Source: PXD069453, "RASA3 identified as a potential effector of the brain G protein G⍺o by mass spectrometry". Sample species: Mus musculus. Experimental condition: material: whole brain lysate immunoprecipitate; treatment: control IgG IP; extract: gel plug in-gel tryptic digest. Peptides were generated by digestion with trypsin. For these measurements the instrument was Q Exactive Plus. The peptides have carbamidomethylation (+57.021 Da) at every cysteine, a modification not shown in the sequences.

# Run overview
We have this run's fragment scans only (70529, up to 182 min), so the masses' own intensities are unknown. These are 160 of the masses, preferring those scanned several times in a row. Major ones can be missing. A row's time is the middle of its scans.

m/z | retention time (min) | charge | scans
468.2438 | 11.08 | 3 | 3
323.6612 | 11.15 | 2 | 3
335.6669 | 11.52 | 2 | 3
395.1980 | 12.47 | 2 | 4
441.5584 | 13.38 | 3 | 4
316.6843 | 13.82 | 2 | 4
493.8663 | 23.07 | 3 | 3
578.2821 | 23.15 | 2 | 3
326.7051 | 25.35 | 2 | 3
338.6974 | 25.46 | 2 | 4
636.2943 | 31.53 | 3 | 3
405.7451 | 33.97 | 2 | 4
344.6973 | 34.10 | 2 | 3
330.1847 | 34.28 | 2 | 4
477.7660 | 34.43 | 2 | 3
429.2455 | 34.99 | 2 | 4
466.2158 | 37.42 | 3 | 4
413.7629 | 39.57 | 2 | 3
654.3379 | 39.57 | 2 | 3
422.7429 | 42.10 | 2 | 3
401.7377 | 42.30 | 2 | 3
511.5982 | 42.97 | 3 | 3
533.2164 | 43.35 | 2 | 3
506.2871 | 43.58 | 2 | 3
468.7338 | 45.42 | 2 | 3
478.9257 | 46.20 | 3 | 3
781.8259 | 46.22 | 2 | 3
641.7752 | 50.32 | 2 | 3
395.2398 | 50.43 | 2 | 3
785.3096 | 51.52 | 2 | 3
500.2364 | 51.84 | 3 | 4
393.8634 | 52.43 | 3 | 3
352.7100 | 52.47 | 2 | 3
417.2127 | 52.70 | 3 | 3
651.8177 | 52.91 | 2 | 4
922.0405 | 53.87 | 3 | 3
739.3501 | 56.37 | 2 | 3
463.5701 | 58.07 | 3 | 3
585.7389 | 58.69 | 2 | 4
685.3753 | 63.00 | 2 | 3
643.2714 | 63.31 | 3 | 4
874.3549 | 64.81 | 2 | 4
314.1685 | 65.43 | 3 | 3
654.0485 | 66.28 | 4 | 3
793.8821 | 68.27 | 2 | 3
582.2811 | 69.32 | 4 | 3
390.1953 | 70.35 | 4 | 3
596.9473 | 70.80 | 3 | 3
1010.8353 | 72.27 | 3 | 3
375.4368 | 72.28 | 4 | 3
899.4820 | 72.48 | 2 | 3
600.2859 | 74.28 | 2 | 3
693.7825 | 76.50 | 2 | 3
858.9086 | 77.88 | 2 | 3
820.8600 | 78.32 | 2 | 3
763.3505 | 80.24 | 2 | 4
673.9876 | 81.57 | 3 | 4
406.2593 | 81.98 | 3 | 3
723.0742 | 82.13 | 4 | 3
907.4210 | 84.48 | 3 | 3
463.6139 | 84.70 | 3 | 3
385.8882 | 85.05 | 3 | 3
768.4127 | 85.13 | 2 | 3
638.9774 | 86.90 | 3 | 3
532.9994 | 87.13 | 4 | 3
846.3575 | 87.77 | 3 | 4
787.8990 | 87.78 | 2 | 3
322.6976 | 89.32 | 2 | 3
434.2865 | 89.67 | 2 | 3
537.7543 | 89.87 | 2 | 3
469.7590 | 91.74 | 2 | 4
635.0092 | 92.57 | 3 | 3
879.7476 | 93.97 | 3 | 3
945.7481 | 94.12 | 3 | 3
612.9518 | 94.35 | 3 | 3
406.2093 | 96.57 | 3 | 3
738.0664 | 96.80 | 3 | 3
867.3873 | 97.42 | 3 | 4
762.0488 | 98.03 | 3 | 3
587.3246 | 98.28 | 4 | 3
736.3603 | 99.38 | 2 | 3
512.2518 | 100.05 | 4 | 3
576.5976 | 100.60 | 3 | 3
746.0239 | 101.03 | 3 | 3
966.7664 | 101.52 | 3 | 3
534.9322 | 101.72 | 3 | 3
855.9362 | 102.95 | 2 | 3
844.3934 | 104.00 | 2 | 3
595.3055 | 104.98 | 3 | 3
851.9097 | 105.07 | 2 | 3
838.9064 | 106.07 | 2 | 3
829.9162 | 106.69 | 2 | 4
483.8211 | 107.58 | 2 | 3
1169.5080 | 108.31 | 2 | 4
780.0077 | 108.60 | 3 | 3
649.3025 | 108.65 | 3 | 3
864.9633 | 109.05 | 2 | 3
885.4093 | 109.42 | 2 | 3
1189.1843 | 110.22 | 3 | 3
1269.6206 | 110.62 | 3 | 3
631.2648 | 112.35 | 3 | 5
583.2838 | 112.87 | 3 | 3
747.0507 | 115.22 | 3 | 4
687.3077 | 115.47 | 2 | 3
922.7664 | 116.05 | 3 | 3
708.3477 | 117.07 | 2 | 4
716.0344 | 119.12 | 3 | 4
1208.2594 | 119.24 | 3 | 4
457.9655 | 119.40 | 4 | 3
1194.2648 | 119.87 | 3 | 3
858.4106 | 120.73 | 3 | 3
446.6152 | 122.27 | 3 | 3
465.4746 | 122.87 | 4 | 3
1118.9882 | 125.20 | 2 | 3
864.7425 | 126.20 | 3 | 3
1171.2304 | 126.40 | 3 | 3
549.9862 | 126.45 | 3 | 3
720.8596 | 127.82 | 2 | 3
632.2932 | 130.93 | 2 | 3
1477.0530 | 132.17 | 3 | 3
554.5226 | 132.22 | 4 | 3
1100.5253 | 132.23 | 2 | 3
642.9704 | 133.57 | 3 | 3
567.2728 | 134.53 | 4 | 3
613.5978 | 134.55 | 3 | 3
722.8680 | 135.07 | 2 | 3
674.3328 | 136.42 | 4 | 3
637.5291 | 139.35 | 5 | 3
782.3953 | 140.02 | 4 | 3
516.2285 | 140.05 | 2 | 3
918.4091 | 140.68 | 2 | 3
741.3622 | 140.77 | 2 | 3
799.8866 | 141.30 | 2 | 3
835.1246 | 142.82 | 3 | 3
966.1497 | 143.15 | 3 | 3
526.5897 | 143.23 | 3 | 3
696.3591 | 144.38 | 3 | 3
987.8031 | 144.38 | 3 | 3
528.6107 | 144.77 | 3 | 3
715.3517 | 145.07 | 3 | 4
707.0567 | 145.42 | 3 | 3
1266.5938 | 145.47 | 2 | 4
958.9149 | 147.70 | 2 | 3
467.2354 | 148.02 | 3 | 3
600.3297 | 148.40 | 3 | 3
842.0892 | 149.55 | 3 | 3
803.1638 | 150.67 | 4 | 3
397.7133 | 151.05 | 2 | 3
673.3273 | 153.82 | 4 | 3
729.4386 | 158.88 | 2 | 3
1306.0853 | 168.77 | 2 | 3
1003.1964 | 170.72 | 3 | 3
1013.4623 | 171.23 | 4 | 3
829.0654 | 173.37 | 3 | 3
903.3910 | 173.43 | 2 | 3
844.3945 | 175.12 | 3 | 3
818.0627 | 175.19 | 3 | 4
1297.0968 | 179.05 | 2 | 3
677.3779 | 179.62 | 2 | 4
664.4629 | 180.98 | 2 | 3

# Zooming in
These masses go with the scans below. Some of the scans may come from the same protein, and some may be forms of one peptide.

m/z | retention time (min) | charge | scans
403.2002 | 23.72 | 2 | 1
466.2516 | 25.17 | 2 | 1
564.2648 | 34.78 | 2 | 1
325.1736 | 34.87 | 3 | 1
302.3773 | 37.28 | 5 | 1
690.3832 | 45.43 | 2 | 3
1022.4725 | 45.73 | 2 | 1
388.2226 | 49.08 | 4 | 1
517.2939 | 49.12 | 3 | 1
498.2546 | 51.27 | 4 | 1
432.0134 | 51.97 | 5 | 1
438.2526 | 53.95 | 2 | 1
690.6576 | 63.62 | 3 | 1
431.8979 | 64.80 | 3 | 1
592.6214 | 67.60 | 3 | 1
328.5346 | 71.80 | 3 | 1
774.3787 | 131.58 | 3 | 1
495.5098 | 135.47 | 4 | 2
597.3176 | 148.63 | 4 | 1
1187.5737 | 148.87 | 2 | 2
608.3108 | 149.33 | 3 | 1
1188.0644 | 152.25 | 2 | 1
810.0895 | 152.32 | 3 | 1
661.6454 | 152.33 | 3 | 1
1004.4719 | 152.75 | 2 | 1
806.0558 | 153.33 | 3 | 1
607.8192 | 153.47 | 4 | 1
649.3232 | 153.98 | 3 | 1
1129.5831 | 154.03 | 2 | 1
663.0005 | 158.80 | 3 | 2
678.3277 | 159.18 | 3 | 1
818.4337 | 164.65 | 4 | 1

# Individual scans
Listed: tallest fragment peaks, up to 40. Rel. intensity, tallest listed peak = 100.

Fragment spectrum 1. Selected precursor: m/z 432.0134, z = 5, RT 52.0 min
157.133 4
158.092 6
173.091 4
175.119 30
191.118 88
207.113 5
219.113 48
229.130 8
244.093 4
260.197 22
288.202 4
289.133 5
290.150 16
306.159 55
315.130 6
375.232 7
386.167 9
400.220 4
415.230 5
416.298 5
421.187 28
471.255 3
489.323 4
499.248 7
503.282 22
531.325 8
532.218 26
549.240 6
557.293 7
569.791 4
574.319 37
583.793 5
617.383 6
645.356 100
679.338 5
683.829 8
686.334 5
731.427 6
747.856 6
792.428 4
Assigned peaks: y1-NH3 158.092 | y1 175.119 | y2-NH3 289.133 | y2 306.159 | y3 421.187 | y4-NH3 532.218 | y4 549.240 | b5 557.293 | b10(2+) 583.793 | b12(2+) 683.829 | b6 686.334 | b13(2+) 747.856
Top candidate: KALEDETKNHEAQIQDMR, 0.99

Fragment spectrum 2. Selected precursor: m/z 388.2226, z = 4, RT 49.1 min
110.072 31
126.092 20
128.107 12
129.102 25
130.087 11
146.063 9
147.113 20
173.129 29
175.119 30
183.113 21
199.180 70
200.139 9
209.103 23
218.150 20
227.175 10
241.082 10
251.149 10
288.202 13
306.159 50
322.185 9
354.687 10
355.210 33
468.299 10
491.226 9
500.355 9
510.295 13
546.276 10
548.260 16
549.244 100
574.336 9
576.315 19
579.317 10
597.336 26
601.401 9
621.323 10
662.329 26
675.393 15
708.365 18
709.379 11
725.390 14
Assigned peaks: immonium H 110.072 | y1-H2O 129.102 | y1-NH3 130.087 | y1 147.113 | y2-H2O 200.139 | y2 218.150 | internal-LHA 322.185 | y6-NH3(2+) 354.687 | y3 355.210 | y4 468.299 | b4-NH3 510.295 | y5-H2O 579.317 | y5 597.336 | y6-NH3 708.365 | b6-NH3 709.379 | y6 725.390
Top candidate: (ac)-KKLDAQVQELHAK, 0.70

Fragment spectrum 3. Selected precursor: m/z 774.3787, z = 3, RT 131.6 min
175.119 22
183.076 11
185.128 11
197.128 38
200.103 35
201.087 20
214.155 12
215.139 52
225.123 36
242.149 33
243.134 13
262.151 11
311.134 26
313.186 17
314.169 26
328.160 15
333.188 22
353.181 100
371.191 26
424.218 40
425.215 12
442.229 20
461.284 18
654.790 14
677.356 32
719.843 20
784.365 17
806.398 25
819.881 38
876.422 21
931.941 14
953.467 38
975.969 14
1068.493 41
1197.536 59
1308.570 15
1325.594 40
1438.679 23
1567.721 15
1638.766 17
Assigned peaks: y1 175.119 | internal-AE-H2O 183.076 | internal-IA 185.128 | internal-QA 200.103 | internal-AE 201.087 | internal-LQ-CO 214.155 | a2 215.139 | b2-H2O 225.123 | internal-LQ 242.149 | b2 243.134 | y2 262.151 | internal-LQA 313.186 | internal-IAE 314.169 | internal-QAQ 328.160 | y3 333.188 | b3-H2O 353.181 | b3 371.191 | b4-H2O 424.218 | b4 442.229 | y4 461.284 | y11-NH3(2+) 654.790 | y6 677.356 | y12(2+) 719.843 | y13(2+) 784.365 | y7 806.398 | y14(2+) 819.881 | y15(2+) 876.422 | y16-NH3(2+) 931.941 | y8 953.467 | y17(2+) 975.969 | y9 1068.493 | y10 1197.536 | y11-NH3 1308.570 | y11 1325.594 | y12 1438.679 | y13 1567.721 | y14 1638.766
Top candidate: ELQAQIAELQEDFESEKASR, 0.99

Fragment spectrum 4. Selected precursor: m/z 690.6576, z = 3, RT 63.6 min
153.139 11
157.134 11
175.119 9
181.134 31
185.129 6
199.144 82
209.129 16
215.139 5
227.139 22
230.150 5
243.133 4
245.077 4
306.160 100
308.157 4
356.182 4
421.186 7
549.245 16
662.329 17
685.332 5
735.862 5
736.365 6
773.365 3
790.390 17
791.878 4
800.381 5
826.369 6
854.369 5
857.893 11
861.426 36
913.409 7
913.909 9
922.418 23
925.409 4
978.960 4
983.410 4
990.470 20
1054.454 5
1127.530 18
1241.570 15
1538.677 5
Against scan 1, this peptide measures about 86.08 Da lighter. The peaks in common include that scan's y1, y2, y3 and y4.
Assigned peaks: y1 175.119 | a2 199.144 | b2-H2O 209.129 | internal-LE-CO 215.139 | b2 227.139 | internal-TK 230.150 | internal-LE 243.133 | internal-ED 245.077 | y2 306.160 | b3 356.182 | y3 421.186 | y4 549.245 | y5 662.329 | y11(2+) 685.332 | y12(2+) 735.862 | y12(2+)+i 736.365 | y6-NH3 773.365 | y6 790.390 | y13(2+) 800.381 | y14(2+) 857.893 | y7 861.426 | y15-H2O(2+) 913.409 | y15-NH3(2+) 913.909 | y15(2+) 922.418 | y16(2+) 978.960 | y8 990.470 | y9 1127.530 | y10 1241.570
Top candidate: (ac)-ALEDETKNHEAQIQDMR, 0.85

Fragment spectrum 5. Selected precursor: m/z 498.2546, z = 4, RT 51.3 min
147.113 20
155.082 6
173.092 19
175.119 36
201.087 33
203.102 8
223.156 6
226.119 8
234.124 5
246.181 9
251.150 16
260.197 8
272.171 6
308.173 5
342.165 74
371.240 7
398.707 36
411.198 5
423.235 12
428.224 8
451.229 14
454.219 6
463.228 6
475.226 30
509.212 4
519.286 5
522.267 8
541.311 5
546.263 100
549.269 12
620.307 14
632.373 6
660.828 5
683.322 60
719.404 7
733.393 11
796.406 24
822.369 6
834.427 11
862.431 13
Assigned peaks: y1 147.113 | b2-NH3 226.119 | y2 246.181 | b4-NH3 411.198 | b4 428.224 | b5 541.311 | y4 549.269 | y5 620.307 | y11(2+) 660.828 | y6 733.393 | y7 862.431
Top candidate: NKQGLETDNKELACE(me)VK, 0.85

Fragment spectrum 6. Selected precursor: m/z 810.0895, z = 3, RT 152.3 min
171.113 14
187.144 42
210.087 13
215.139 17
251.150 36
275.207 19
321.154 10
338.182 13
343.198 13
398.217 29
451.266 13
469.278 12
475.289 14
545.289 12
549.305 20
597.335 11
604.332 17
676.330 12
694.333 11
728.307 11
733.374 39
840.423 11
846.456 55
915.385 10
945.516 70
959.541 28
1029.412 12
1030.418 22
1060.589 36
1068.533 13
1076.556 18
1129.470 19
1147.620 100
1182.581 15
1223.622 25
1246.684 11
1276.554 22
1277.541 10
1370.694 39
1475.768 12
Assigned peaks: internal-TL-CO 187.144 | b2-H2O 210.087 | internal-TL 215.139 | y2 275.207 | b3-H2O 338.182 | b4-H2O 451.266 | b4 469.278 | y4 475.289 | b5 597.335 | y5 604.332 | b12-NH3(2+) 676.330 | y6 733.374 | b7 840.423 | y7 846.456 | y8 959.541 | y9 1060.589 | b9 1068.533 | y10 1147.620 | b10 1182.581 | y11 1246.684 | y13 1475.768
Top candidate: (ac)-ANKLQNELDNVSTLLEEAEKK, 0.85

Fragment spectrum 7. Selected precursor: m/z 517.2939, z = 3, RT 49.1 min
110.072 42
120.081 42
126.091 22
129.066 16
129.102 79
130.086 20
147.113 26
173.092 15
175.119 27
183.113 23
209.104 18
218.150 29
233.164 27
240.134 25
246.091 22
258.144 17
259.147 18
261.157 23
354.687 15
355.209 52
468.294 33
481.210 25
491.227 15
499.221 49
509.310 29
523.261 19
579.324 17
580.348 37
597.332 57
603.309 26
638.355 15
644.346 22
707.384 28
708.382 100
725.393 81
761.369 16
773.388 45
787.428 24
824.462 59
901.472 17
Assigned peaks: immonium H 110.072 | y1-H2O 129.102 | y1-NH3 130.086 | y1 147.113 | internal-HA 209.104 | y2 218.150 | y6-NH3(2+) 354.687 | y3 355.209 | y4 468.294 | b4-H2O 509.310 | y5-H2O 579.324 | b5-H2O 580.348 | y5 597.332 | y6-H2O 707.384 | y6 725.393 | y7 824.462
Top candidate: (ac)-KKLDAQVQELHAK, 0.50; K(ac)KLDAQVQELHAK, 0.10; KK(ac)LDAQVQELHAK, 0.05
The site of the modification is ambiguous.

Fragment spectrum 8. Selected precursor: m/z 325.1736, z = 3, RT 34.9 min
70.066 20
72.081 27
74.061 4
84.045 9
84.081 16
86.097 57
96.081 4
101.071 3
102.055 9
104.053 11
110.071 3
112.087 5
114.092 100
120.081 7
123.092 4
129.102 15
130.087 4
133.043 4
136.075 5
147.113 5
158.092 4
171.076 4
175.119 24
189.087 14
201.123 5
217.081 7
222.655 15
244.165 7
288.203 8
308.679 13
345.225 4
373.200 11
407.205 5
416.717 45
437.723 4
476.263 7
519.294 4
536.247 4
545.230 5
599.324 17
Assigned peaks: immonium V 72.081 | immonium E-H2O 84.045 | immonium L/I 86.097 | immonium E 102.055 | immonium R-NH3 112.087 | a1 114.092 | y1-NH3 158.092 | y1 175.119 | internal-SE-CO 189.087 | a2 201.123 | internal-SE 217.081 | y3(2+) 222.655 | y2 288.203 | y5(2+) 308.679 | y6(2+) 373.200 | y7(2+) 416.717 | y5-NH3 599.324
Top candidate: (ac)-VSEGDRLR, 0.90

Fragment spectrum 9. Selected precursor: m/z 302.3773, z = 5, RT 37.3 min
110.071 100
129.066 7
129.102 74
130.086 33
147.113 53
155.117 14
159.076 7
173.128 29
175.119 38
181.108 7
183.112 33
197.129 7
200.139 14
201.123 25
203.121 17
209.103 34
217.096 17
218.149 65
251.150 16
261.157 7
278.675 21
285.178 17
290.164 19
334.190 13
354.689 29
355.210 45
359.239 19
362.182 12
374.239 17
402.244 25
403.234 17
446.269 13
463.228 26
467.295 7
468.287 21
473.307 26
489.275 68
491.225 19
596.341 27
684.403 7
Assigned peaks: immonium H 110.071 | b2(2+) 129.102 | y1-NH3 130.086 | y1 147.113 | internal-HA-CO 181.108 | y2-H2O 200.139 | y2-NH3 201.123 | internal-HA 209.103 | y2 218.149 | internal-LH 251.150 | b5(2+) 278.675 | y5-H2O(2+) 290.164 | b6-NH3(2+) 334.190 | y6-NH3(2+) 354.689 | y3 355.210 | b4-H2O 467.295 | y4 468.287 | b6 684.403
Top candidate: KKLDAQVQELHAK, 0.99

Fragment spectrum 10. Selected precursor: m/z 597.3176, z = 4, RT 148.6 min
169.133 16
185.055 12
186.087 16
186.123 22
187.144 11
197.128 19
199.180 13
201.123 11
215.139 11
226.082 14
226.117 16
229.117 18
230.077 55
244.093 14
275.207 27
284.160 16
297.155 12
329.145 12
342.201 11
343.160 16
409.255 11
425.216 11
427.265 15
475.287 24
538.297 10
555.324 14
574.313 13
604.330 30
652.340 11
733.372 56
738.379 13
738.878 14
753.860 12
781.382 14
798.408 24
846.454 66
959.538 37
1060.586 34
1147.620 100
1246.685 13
Against scan 6, the neutral mass is about 42.01 Da lighter. The peaks in common include that scan's y4, y5, y6, y7, y8, y9, y10 and y11. Shifted by that mass: that scan's b4 to 427.265, b5 to 555.324, b7 to 798.408.
Assigned peaks: b2 186.087 | internal-TL-CO 187.144 | internal-TL-H2O 197.128 | internal-LD-CO 201.123 | internal-TL 215.139 | internal-NE-H2O 226.082 | internal-LD 229.117 | internal-DN 230.077 | internal-NE 244.093 | y2 275.207 | b3-NH3 297.155 | internal-DNV 329.145 | internal-LDN 343.160 | b4-H2O 409.255 | b4 427.265 | y4 475.287 | b5-NH3 538.297 | b5 555.324 | y10(2+) 574.313 | y5 604.330 | b6-NH3 652.340 | y6 733.372 | y13(2+) 738.379 | y13(2+)+i 738.878 | b7-NH3 781.382 | b7 798.408 | y7 846.454 | y8 959.538 | y9 1060.586 | y10 1147.620 | y11 1246.685
Top candidate: ANKLQNELDNVSTLLEEAEKK, 0.99

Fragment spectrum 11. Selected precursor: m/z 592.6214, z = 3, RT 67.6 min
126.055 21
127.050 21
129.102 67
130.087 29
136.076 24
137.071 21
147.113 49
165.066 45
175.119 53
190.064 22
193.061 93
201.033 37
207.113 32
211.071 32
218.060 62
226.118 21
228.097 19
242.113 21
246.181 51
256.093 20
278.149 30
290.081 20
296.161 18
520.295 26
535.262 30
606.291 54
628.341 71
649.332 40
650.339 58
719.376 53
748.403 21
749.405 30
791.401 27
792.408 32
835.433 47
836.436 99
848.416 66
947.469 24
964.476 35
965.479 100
Assigned peaks: y1-H2O 129.102 | y1-NH3 130.087 | y1 147.113 | b2-NH3 211.071 | b2 228.097 | y2 246.181 | y5 606.291 | y6 719.376 | y7 848.416
Top candidate: (ac)-QGLETDNKELACEVK, 0.85

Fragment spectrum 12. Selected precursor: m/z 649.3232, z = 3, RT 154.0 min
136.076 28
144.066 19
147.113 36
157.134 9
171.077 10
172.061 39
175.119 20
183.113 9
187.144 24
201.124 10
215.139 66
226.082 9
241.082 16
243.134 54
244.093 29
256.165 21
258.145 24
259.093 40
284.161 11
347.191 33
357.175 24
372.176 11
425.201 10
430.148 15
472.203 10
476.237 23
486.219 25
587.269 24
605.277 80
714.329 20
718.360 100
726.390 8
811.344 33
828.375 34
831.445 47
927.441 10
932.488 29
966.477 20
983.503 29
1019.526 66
Assigned peaks: y1 147.113 | a2 215.139 | internal-EE-H2O 241.082 | b2 243.134 | internal-Q(deam)N 244.093 | y2-H2O 258.145 | internal-EE 259.093 | y3 347.191 | b3 357.175 | internal-LEE 372.176 | internal-NELD 472.203 | y4 476.237 | b4 486.219 | y5-H2O 587.269 | y5 605.277 | b6 714.329 | y6 718.360 | b7-NH3 811.344 | b7 828.375 | y7 831.445 | b8 927.441 | y8 932.488 | y9 1019.526
Top candidate: LQ(deam)NELDNVSTLLEEAEK, 0.95

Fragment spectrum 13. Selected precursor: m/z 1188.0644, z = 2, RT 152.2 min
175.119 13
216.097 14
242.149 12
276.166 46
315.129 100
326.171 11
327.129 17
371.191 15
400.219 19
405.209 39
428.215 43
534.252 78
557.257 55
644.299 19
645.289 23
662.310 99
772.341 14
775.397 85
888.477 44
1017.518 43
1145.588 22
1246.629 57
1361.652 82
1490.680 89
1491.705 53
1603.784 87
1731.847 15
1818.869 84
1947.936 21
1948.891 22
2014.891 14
Assigned peaks: y1 175.119 | internal-SQ 216.097 | internal-QL 242.149 | y2 276.166 | b4 315.129 | internal-QLQ(deam) 371.191 | a5 400.219 | y3 405.209 | b5 428.215 | y4 534.252 | b6 557.257 | y5-NH3 645.289 | y5 662.310 | b8 772.341 | y6 775.397 | y7 888.477 | y8 1017.518 | y9 1145.588 | y10 1246.629 | y11 1361.652 | y12 1490.680 | y13 1603.784 | y14 1731.847 | y15 1818.869 | y16 1947.936
Top candidate: DAAGLESQLQ(deam)DTQELLQEETR, 0.99

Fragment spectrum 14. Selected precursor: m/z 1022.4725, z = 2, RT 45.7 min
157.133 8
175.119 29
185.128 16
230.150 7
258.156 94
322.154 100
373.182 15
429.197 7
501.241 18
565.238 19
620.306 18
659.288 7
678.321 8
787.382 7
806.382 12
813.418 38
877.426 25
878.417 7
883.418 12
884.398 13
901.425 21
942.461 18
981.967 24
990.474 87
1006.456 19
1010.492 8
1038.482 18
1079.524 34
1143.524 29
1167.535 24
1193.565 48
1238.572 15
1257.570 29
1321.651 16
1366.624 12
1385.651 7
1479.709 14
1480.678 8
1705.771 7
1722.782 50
Assigned peaks: a2 157.133 | y1 175.119 | b2 185.128 | internal-TK 230.150 | y2-CH4SO 258.156 | y2 322.154 | y3-CH4SO 373.182 | b4 429.197 | y4-CH4SO 501.241 | y4 565.238 | b6 659.288 | y5 678.321 | b7 787.382 | y6 806.382 | y7-CH4SO 813.418 | y7 877.426 | b8-H2O 883.418 | b8-NH3 884.398 | b8 901.425 | y8-CH4SO 942.461 | p-CH4SO(2+) 990.474 | y8 1006.456 | a9 1010.492 | b9 1038.482 | y9-CH4SO 1079.524 | y9 1143.524 | b10 1167.535 | y10-CH4SO 1193.565 | b11 1238.572 | y10 1257.570 | y11-CH4SO 1321.651 | b12 1366.624 | y11 1385.651 | b13 1479.709 | b15-NH3 1705.771 | b15 1722.782
Top candidate: ALEDETKNHEAQIQDM(ox)R, 0.99

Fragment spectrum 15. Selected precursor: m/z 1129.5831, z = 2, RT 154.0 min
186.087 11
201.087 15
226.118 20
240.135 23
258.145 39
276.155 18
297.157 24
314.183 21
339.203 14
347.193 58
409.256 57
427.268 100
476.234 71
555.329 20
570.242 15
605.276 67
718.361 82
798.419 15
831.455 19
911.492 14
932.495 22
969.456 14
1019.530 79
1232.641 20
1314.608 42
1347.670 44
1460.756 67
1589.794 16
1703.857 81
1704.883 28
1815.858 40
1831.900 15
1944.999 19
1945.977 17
Compared with scan 10, the neutral mass is about 128.09 Da lighter. Recurring here: scan 10's b2, b4, b5 and b7. Shifted by that mass: scan 10's y4 to 347.193 (y3 here), y5 to 476.234 (y4 here), y6 to 605.276 (y5 here), y7 to 718.361 (y6 here), y8 to 831.455 (y7 here).
Assigned peaks: b2 186.087 | internal-EA 201.087 | y2-H2O 258.145 | y2 276.155 | b3-NH3 297.157 | b3 314.183 | y3 347.193 | b4-H2O 409.256 | b4 427.268 | y4 476.234 | b5 555.329 | y5 605.276 | y6 718.361 | b7 798.419 | y7 831.455 | b8 911.492 | y8 932.495 | y9 1019.530 | y11 1232.641 | y12 1347.670 | y13 1460.756 | y14 1589.794 | y15 1703.857 | y16 1831.900 | y17 1944.999
Top candidate: ANKLQNELDNVSTLLEEAEK, 0.99

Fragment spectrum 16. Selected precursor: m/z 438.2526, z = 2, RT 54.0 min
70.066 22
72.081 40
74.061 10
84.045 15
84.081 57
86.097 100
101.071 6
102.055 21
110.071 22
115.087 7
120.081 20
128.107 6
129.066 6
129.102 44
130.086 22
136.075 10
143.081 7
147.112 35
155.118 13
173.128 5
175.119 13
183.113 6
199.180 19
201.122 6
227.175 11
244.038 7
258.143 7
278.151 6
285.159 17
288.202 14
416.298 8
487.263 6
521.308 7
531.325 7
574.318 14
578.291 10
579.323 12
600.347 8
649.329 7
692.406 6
Assigned peaks: immonium E-H2O 84.045 | immonium K-NH3 84.081 | immonium L/I 86.097 | immonium E 102.055 | immonium F 120.081 | y1-H2O 129.102 | y1-NH3 130.086 | y1 147.112 | y2-H2O 258.143 | b2-NH3 285.159 | b4 487.263 | y5 574.318 | b5 600.347
Top candidate: (+26)-FKANLEK, 0.80

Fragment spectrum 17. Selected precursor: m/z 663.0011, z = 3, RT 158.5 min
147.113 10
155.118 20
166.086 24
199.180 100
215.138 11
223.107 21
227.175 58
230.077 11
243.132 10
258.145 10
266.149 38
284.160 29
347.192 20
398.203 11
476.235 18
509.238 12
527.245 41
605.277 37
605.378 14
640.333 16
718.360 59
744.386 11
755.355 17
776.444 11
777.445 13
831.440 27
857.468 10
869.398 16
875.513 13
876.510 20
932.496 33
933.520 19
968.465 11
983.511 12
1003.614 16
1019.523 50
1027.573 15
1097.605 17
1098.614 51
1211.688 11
Against scan 12, the neutral mass is about 41.03 Da heavier. The peaks in common include that scan's y1, y3, y4, y5, y6, y7, y8 and y9. Shifted by that mass: that scan's b2 to 284.160, b3 to 398.203, b4 to 527.245, b6 to 755.355, b7 to 869.398.
Assigned peaks: y1 147.113 | internal-LL-CO 199.180 | internal-TL 215.138 | internal-LL 227.175 | internal-DN 230.077 | internal-EL 243.132 | y2-H2O 258.145 | b2-H2O 266.149 | b2 284.160 | y3 347.192 | b3 398.203 | y4 476.235 | b4-H2O 509.238 | b4 527.245 | y5 605.277 | b5 640.333 | y6 718.360 | b6 755.355 | y7 831.440 | b7 869.398 | y8 932.496 | b8 968.465 | y9 1019.523
Top candidate: (ac)-LQNELDNVSTLLEEAEK, 0.90

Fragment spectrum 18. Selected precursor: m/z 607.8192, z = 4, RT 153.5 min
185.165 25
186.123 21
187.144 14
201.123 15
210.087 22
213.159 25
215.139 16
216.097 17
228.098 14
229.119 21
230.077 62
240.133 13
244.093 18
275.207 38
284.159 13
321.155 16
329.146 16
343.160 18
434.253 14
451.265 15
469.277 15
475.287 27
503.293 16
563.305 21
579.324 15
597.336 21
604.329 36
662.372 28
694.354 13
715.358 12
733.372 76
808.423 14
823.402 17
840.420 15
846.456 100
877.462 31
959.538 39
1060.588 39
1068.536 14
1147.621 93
Same neutral mass as scan 6, at another charge. The peaks in common include that scan's y2, y4, y5, y6, y7, y8, y9 and y10.
Assigned peaks: internal-TL-CO 187.144 | internal-LD-CO 201.123 | b2-H2O 210.087 | internal-TL 215.139 | internal-NE-CO 216.097 | b2 228.098 | internal-LD 229.119 | internal-DN 230.077 | internal-NE 244.093 | y2 275.207 | internal-DNV 329.146 | internal-LDN 343.160 | b4-H2O 451.265 | b4 469.277 | y4 475.287 | b5-H2O 579.324 | b5 597.336 | y5 604.329 | b6-NH3 694.354 | y6-H2O 715.358 | y6 733.372 | b7 840.420 | y7 846.456 | y8 959.538 | y9 1060.588 | b9 1068.536 | y10 1147.621
Top candidate: (ac)-ANKLQNELDNVSTLLEEAEKK, 0.75

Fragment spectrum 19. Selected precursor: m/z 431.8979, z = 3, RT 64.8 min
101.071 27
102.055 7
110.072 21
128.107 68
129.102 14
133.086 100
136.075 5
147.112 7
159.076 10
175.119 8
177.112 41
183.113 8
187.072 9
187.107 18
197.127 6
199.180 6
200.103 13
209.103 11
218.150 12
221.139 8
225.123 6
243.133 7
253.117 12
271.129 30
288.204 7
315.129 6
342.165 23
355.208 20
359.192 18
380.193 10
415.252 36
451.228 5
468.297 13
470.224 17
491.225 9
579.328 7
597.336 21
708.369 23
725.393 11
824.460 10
Compared with scan 9, this peptide measures about 214.18 Da lighter. Shared peaks include that scan's y1, y2, y3 and y4. Moved by the same mass: scan 9's b6 to 470.224 (b4 here).
Assigned peaks: immonium Q 101.071 | immonium E 102.055 | immonium H 110.072 | a1 128.107 | y1-H2O 129.102 | y1 147.112 | internal-DA-CO 159.076 | internal-DA 187.072 | internal-AQ 200.103 | internal-HA 209.103 | y2 218.150 | a2 243.133 | b2-H2O 253.117 | b2 271.129 | internal-DAQ 315.129 | b3 342.165 | y3 355.208 | internal-ELH 380.193 | internal-ELHA 451.228 | y4 468.297 | b4 470.224 | y5-H2O 579.328 | y5 597.336 | y6-NH3 708.369 | y6 725.393 | y7 824.460
Top candidate: (ac)-LDAQVQELHAK, 0.90

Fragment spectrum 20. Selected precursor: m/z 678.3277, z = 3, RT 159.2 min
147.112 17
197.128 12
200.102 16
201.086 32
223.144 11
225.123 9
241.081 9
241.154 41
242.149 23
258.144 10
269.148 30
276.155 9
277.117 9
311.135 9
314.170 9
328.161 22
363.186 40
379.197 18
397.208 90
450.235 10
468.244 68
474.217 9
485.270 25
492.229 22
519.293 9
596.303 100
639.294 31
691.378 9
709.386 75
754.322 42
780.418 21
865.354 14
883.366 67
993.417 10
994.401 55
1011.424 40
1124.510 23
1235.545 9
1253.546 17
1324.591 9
Assigned peaks: y1 147.112 | internal-QA 200.102 | internal-AE 201.086 | a2 241.154 | internal-LQ 242.149 | y2-H2O 258.144 | b2 269.148 | y2 276.155 | internal-FE 277.117 | internal-IAE 314.170 | internal-QAQ 328.161 | y3 363.186 | b3-H2O 379.197 | b3 397.208 | b4-H2O 450.235 | b4 468.244 | y4-H2O 474.217 | y4 492.229 | b5 596.303 | y5 639.294 | b6-H2O 691.378 | b6 709.386 | y6 754.322 | b7 780.418 | y7-H2O 865.354 | y7 883.366 | y8-H2O 993.417 | y8-NH3 994.401 | y8 1011.424 | y9 1124.510 | y10-H2O 1235.545 | y10 1253.546 | y11 1324.591
Top candidate: (+26)-ELQAQIAELQEDFESEK, 0.90

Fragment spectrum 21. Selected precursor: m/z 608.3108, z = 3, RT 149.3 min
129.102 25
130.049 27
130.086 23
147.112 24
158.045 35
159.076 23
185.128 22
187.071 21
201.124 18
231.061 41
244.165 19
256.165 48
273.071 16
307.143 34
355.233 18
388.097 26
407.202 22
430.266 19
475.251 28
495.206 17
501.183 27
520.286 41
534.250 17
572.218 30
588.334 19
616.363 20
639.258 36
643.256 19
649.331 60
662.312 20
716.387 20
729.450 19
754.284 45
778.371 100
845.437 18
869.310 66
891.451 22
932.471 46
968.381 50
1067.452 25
Assigned peaks: y1-H2O 129.102 | y1-NH3 130.086 | y1 147.112 | y2-NH3 201.124 | b4 407.202 | y4 475.251 | b5 520.286 | y5 588.334 | b6 649.331 | y6 716.387 | b7 778.371 | y7 845.437 | b8 891.451 | y8 932.471
Top candidate: (+26)-HATALEELSEQLEQAK, 0.80

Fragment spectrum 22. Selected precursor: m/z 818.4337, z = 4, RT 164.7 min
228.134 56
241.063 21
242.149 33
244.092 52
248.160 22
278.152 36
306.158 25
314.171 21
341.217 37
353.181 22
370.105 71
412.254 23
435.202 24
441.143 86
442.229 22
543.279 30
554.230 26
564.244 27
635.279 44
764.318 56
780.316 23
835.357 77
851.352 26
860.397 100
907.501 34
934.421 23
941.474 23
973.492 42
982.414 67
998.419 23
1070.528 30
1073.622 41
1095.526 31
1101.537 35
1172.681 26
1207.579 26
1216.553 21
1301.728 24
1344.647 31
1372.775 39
Assigned peaks: y2 248.160 | internal-IAE 314.171 | internal-VQL 341.217 | internal-QIAE 442.229 | b5 543.279 | b8 860.397 | y16(2+) 907.501 | b17-NH3(2+) 941.474 | b9 973.492 | y9 1073.622 | b10 1101.537 | y10 1172.681 | b11 1216.553 | y11 1301.728 | b12 1344.647 | y12 1372.775
Top candidate: KLDGETTDLQDQIAELQAQ(deam)VDELKVQLTK, 0.80; KLDGETTDLQDQIAELQAQVDELKVQLTK picked at isotope +1, 0.10
The 1 Da shift has two readings: isotope or deamidation.

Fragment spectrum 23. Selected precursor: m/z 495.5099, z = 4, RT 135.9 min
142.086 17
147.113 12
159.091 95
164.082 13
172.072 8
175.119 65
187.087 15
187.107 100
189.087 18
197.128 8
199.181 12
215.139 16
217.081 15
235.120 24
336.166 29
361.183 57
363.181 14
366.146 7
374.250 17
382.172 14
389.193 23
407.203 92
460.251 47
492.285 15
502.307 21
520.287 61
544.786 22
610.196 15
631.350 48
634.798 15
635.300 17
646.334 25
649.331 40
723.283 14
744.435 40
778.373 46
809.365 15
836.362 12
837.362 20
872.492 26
Assigned peaks: b1 164.082 | y1 175.119 | internal-SE-CO 189.087 | internal-SE 217.081 | b2 235.120 | b3 336.166 | y3 374.250 | b4-H2O 389.193 | b4 407.203 | y4 502.307 | b5 520.287 | y9(2+) 544.786 | y5 631.350 | b6 649.331 | y6 744.435 | b7 778.373 | y7 872.492
Top candidate: (+26)-HATALEELSEQLEQAKR, 0.85

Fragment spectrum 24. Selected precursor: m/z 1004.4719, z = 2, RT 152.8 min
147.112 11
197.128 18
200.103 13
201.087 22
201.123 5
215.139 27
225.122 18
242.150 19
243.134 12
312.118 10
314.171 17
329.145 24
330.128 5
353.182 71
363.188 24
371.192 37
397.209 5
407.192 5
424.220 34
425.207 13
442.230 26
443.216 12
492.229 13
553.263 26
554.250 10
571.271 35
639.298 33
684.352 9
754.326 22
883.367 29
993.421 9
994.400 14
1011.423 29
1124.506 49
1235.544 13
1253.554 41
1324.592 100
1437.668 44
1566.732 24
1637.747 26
Compared with scan 20, the neutral mass is about 25.03 Da lighter. Recurring here: scan 20's y4, y5, y6, y7, y8, y9, y10 and y11. Shifted by that mass: that scan's b5 to 571.271, b6 to 684.352.
Assigned peaks: y1 147.112 | internal-QA 200.103 | internal-AQ(deam) 201.087 | a2 215.139 | b2-H2O 225.122 | internal-LQ 242.150 | b2 243.134 | internal-AQ(deam)I 314.171 | internal-QAQ(deam) 329.145 | b3-H2O 353.182 | y3 363.188 | b3 371.192 | b4-H2O 424.220 | b4-NH3 425.207 | b4 442.230 | internal-Q(deam)IAE 443.216 | y4 492.229 | b5-H2O 553.263 | b5-NH3 554.250 | b5 571.271 | y5 639.298 | b6 684.352 | y6 754.326 | y7 883.367 | y8-H2O 993.421 | y8-NH3 994.400 | y8 1011.423 | y9 1124.506 | y10-H2O 1235.544 | y10 1253.554 | y11 1324.592 | y12 1437.668 | y13 1566.732 | y14 1637.747
Top candidate: ELQAQ(deam)IAELQEDFESEK, 0.99

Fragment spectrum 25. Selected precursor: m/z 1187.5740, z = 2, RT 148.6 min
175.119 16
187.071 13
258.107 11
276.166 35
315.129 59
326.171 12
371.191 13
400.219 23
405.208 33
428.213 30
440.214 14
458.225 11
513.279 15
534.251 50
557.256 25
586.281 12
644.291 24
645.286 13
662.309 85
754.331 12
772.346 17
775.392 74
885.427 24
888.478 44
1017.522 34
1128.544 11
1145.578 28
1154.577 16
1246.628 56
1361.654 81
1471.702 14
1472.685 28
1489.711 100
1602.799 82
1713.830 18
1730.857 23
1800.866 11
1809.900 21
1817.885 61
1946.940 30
Compared with scan 13, this peptide measures about 0.98 Da lighter. The peaks in common include that scan's y4, y5, y6, y7, y8, y9, y10 and y11. Shifted by that mass: scan 13's y12 to 1489.711, y13 to 1602.799, y14 to 1730.857, y15 to 1817.885, y16 to 1946.940.
Assigned peaks: y1 175.119 | b2 187.071 | b3 258.107 | y2 276.166 | b4 315.129 | internal-QEL 371.191 | a5 400.219 | y3 405.208 | b5 428.213 | internal-LESQ 458.225 | y4 534.251 | b6 557.256 | b7 644.291 | y5-NH3 645.286 | y5 662.309 | b8-H2O 754.331 | b8 772.346 | y6 775.392 | b9 885.427 | y7 888.478 | y8 1017.522 | y9-NH3 1128.544 | y9 1145.578 | y10 1246.628 | y11 1361.654 | y12-H2O 1471.702 | y12-NH3 1472.685 | y12 1489.711 | y13 1602.799 | y14-NH3 1713.830 | y14 1730.857 | y15-NH3 1800.866 | y15 1817.885 | y16 1946.940
Top candidate: DAAGLESQLQDTQELLQEETR, 0.99

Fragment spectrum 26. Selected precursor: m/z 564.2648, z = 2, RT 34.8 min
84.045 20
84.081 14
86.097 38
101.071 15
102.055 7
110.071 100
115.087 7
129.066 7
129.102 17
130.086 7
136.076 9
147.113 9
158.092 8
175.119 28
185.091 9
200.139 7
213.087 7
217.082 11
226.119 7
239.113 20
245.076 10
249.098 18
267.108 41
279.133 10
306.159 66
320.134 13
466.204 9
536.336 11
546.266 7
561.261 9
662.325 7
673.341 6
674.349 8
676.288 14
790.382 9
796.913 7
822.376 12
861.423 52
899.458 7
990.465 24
Compared with scan 4, this peptide measures about 942.44 Da lighter. Shared peaks include that scan's y1, y2, y5, y6, y7 and y8.
Assigned peaks: immonium E-H2O 84.045 | immonium L/I 86.097 | immonium Q 101.071 | immonium E 102.055 | immonium H 110.071 | y1-NH3 158.092 | y1 175.119 | a2 239.113 | b2-H2O 249.098 | b2 267.108 | y2 306.159 | b3-H2O 320.134 | b4 466.204 | y5 662.325 | y6 790.382 | b7 822.376 | y7 861.423 | y8 990.465
Top candidate: HEAQIQDMR, 0.99

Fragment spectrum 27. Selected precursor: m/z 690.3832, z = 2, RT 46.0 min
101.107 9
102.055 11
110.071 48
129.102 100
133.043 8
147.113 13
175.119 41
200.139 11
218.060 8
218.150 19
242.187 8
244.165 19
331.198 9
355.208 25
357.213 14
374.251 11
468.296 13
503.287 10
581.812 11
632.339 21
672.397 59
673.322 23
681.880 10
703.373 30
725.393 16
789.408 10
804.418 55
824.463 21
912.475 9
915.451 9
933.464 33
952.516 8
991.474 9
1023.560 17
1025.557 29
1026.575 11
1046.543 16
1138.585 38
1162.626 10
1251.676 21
Against scan 9, this peptide measures about 128.10 Da lighter. The peaks in common include scan 9's y1, y2, y3 and y4.
Assigned peaks: a1 101.107 | immonium E 102.055 | immonium H 110.071 | y1-H2O 129.102 | y1 147.113 | y2-H2O 200.139 | y2 218.150 | b2 242.187 | y3 355.208 | b3 357.213 | y4 468.296 | y9-H2O(2+) 503.287 | b10(2+) 581.812 | p-NH3(2+) 681.880 | y6 725.393 | y7 824.463 | b8 912.475 | y8 952.516 | y9 1023.560 | b9 1025.557 | y10 1138.585 | b10 1162.626 | y11 1251.676
Top candidate: KLDAQVQELHAK, 0.99

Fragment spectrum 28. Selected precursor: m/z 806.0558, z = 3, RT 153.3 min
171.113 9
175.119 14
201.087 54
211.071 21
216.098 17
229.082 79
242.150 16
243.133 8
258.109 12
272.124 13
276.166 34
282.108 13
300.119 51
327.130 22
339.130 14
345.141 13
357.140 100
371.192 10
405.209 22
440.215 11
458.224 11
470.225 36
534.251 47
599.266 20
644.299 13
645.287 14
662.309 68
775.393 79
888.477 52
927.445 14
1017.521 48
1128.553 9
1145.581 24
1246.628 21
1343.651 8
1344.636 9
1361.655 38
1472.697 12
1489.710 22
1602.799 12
Compared with scan 25, this peptide measures about 42.01 Da heavier. The peaks in common include that scan's y6, y7, y8, y9, y10, y11, y12 and y13. Shifted by that mass: scan 25's b2 to 229.082, b3 to 300.119, b4 to 357.140, b5 to 470.225, b6 to 599.266.
Assigned peaks: internal-GL 171.113 | y1 175.119 | a2 201.087 | b2-H2O 211.071 | internal-SQ 216.098 | b2 229.082 | internal-QL 242.150 | internal-LE 243.133 | internal-QE 258.109 | a3 272.124 | y2 276.166 | b3-H2O 282.108 | b3 300.119 | internal-ESQ-H2O 327.130 | b4-H2O 339.130 | internal-ESQ 345.141 | b4 357.140 | internal-QEL 371.192 | y3 405.209 | internal-LESQ 458.224 | b5 470.225 | y4 534.251 | b6 599.266 | y5-H2O 644.299 | y5-NH3 645.287 | y5 662.309 | y6 775.393 | y7 888.477 | b9 927.445 | y8 1017.521 | y9-NH3 1128.553 | y9 1145.581 | y10 1246.628 | y11-H2O 1343.651 | y11-NH3 1344.636 | y11 1361.655 | y12-NH3 1472.697 | y12 1489.710 | y13 1602.799
Top candidate: (ac)-DAAGLESQLQDTQELLQEETR, 0.85

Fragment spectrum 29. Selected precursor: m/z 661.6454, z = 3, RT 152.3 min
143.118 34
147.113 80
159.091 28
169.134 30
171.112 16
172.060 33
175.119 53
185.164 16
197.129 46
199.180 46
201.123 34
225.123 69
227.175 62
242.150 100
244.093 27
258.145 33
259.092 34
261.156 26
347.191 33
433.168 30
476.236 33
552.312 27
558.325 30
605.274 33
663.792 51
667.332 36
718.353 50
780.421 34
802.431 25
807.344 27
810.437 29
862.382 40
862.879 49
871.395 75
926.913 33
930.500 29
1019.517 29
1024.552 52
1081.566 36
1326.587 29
Assigned peaks: y1 147.113 | internal-LL-CO 199.180 | b2-NH3 225.123 | internal-LL 227.175 | b2 242.150 | internal-NE 244.093 | y2-H2O 258.145 | internal-EE 259.092 | y3 347.191 | y4 476.236 | y5 605.274 | y6 718.353 | y15-H2O(2+) 862.382 | y15-NH3(2+) 862.879 | y15(2+) 871.395 | y16-NH3(2+) 926.913 | y9 1019.517
Top candidate: LQNELDNVSTLLEEAEK with a calcium ion in place of two protons (+37.947 Da); the site is not settled, 0.40

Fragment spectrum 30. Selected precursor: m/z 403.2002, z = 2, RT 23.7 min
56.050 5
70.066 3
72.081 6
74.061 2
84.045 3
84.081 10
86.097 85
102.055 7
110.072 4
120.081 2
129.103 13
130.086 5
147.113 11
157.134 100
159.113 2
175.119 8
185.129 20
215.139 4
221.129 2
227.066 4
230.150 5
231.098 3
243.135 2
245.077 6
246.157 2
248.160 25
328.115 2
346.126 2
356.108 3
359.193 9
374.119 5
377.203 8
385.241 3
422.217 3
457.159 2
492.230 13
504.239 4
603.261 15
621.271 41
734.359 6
Assigned peaks: immonium T 74.061 | immonium E-H2O 84.045 | immonium K-NH3 84.081 | immonium L/I 86.097 | immonium E 102.055 | y1-H2O 129.103 | y1-NH3 130.086 | y1 147.113 | a2 157.134 | b2 185.129 | internal-LE-CO 215.139 | internal-ED-H2O 227.066 | y2-H2O 230.150 | internal-ET 231.098 | internal-LE 243.135 | internal-ED 245.077 | y2 248.160 | internal-DET-H2O 328.115 | internal-DET 346.126 | internal-EDE-H2O 356.108 | y3-H2O 359.193 | internal-EDE 374.119 | y3 377.203 | y4 492.230 | y5-H2O 603.261 | y5 621.271 | y6 734.359
Top candidate: ALEDETK, 0.99

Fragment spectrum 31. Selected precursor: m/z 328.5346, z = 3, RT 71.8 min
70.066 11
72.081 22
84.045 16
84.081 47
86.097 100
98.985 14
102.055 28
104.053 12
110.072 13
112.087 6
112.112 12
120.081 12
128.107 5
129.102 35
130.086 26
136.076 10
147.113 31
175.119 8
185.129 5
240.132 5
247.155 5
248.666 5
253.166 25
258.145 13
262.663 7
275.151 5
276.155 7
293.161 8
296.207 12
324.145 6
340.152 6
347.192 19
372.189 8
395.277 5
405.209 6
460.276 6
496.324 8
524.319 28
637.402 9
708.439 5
Assigned peaks: immonium V 72.081 | immonium E-H2O 84.045 | immonium K-NH3 84.081 | immonium L/I 86.097 | immonium E 102.055 | immonium R-NH3 112.087 | a1 112.112 | y1-H2O 129.102 | y1-NH3 130.086 | y1 147.113 | internal-LA 185.129 | y2-H2O 258.145 | b4(2+) 262.663 | y2 276.155 | b2 296.207 | y3 347.192 | b3 395.277 | y4 460.276 | a4 496.324 | b4 524.319 | b5 637.402 | b6 708.439
Top candidate: (+26)-LRVELAEK, 0.75

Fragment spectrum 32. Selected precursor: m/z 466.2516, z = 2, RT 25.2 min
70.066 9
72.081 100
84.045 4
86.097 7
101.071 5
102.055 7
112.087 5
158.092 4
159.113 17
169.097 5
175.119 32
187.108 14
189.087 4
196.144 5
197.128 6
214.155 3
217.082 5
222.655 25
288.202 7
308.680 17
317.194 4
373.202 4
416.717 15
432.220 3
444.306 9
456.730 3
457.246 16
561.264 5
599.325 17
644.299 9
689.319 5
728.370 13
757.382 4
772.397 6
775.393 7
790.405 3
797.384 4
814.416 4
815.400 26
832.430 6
Relative to scan 8, the neutral mass is about 42.01 Da lighter. The peaks in common include that scan's y1, y2, y5(2+), y6(2+) and y7(2+).
Assigned peaks: immonium V 72.081 | immonium E-H2O 84.045 | immonium L/I 86.097 | immonium E 102.055 | immonium R-NH3 112.087 | y1-NH3 158.092 | a2 159.113 | b2-H2O 169.097 | y1 175.119 | b2 187.108 | internal-SE-CO 189.087 | internal-SE 217.082 | y2 288.202 | y5(2+) 308.680 | y6(2+) 373.202 | y7(2+) 416.717 | y3 444.306 | p-H2O(2+) 457.246 | y5-NH3 599.325 | b6 644.299 | y6-NH3 728.370 | b7 757.382 | y7-H2O 814.416 | y7-NH3 815.400 | y7 832.430
Top candidate: VSEGDRLR, 0.99
Likely co-fragmented peptide: QLQEDAAR, 2+, precursor 465.74. Ions: y3 317.194 | y4 432.220 | y5 561.264 | y6 689.319

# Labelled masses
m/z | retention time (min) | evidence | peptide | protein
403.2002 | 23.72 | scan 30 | ALEDETK | Myh10
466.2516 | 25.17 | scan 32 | VSEGDRLR | Myh10
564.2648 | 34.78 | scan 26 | HEAQIQDMR | Myh10
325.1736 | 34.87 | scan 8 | (ac)-VSEGDRLR | Myh10
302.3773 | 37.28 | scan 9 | KKLDAQVQELHAK | Myh10
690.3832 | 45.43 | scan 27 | KLDAQVQELHAK | Myh10
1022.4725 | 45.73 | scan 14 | ALEDETKNHEAQIQDM(ox)R | Myh10
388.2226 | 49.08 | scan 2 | (ac)-KKLDAQVQELHAK (uncertain) | Myh10, if the peptide is right
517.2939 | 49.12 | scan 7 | (ac)-KKLDAQVQELHAK (uncertain) | Myh10, if the peptide is right
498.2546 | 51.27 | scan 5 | NKQGLETDNKELACE(me)VK | Myh10
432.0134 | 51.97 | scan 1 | KALEDETKNHEAQIQDMR | Myh10
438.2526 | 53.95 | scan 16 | (+26)-FKANLEK (uncertain) | Myh10, if the peptide is right
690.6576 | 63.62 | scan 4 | (ac)-ALEDETKNHEAQIQDMR | Myh10
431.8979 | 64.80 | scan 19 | (ac)-LDAQVQELHAK | Myh10
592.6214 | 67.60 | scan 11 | (ac)-QGLETDNKELACEVK | Myh10
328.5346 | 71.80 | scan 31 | (+26)-LRVELAEK (uncertain) | Myh10, if the peptide is right
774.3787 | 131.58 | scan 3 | ELQAQIAELQEDFESEKASR | Myh10
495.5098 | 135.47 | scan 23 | (+26)-HATALEELSEQLEQAKR | Myh10
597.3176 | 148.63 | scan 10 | ANKLQNELDNVSTLLEEAEKK | Myh10
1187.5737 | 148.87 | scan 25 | DAAGLESQLQDTQELLQEETR | Myh10
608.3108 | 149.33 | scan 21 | (+26)-HATALEELSEQLEQAK (uncertain) | Myh10, if the peptide is right
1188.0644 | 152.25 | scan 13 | DAAGLESQLQ(deam)DTQELLQEETR | Myh10
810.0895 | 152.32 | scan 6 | (ac)-ANKLQNELDNVSTLLEEAEKK | Myh10
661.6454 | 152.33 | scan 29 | LQNELDNVSTLLEEAEK + a calcium ion in place of two protons (+37.947 Da) (site open) (only a guess) | Myh10, if the peptide is right
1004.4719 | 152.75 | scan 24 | ELQAQ(deam)IAELQEDFESEK | Myh10
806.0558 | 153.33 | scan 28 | (ac)-DAAGLESQLQDTQELLQEETR | Myh10
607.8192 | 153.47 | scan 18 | (ac)-ANKLQNELDNVSTLLEEAEKK (uncertain) | Myh10, if the peptide is right
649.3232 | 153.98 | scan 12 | LQ(deam)NELDNVSTLLEEAEK | Myh10
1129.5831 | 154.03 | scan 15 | ANKLQNELDNVSTLLEEAEK | Myh10
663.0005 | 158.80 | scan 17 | (ac)-LQNELDNVSTLLEEAEK | Myh10
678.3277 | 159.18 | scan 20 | (+26)-ELQAQIAELQEDFESEK | Myh10
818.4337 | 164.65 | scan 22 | KLDGETTDLQDQIAELQAQ(deam)VDELKVQLTK (uncertain) | Myh10

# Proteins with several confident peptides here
- Scans 1, 3, 4, 5, 6, 8, 9, 10, 11, 12, 13, 14, 15, 17, 19, 20, 22, 23, 24, 25, 26, 27, 28, 30 and 32: 18 peptides of Myosin-10 (Myh10, Q61879). These scans cover residues 1059-1087, 1115-1134, 1181-1198, 1201-1217, 1225-1241, 1255-1275, 1282-1302 and 1309-1329 of its 1976 residues. Scans 2, 7, 16, 18, 21, 29 and 31 may belong here too.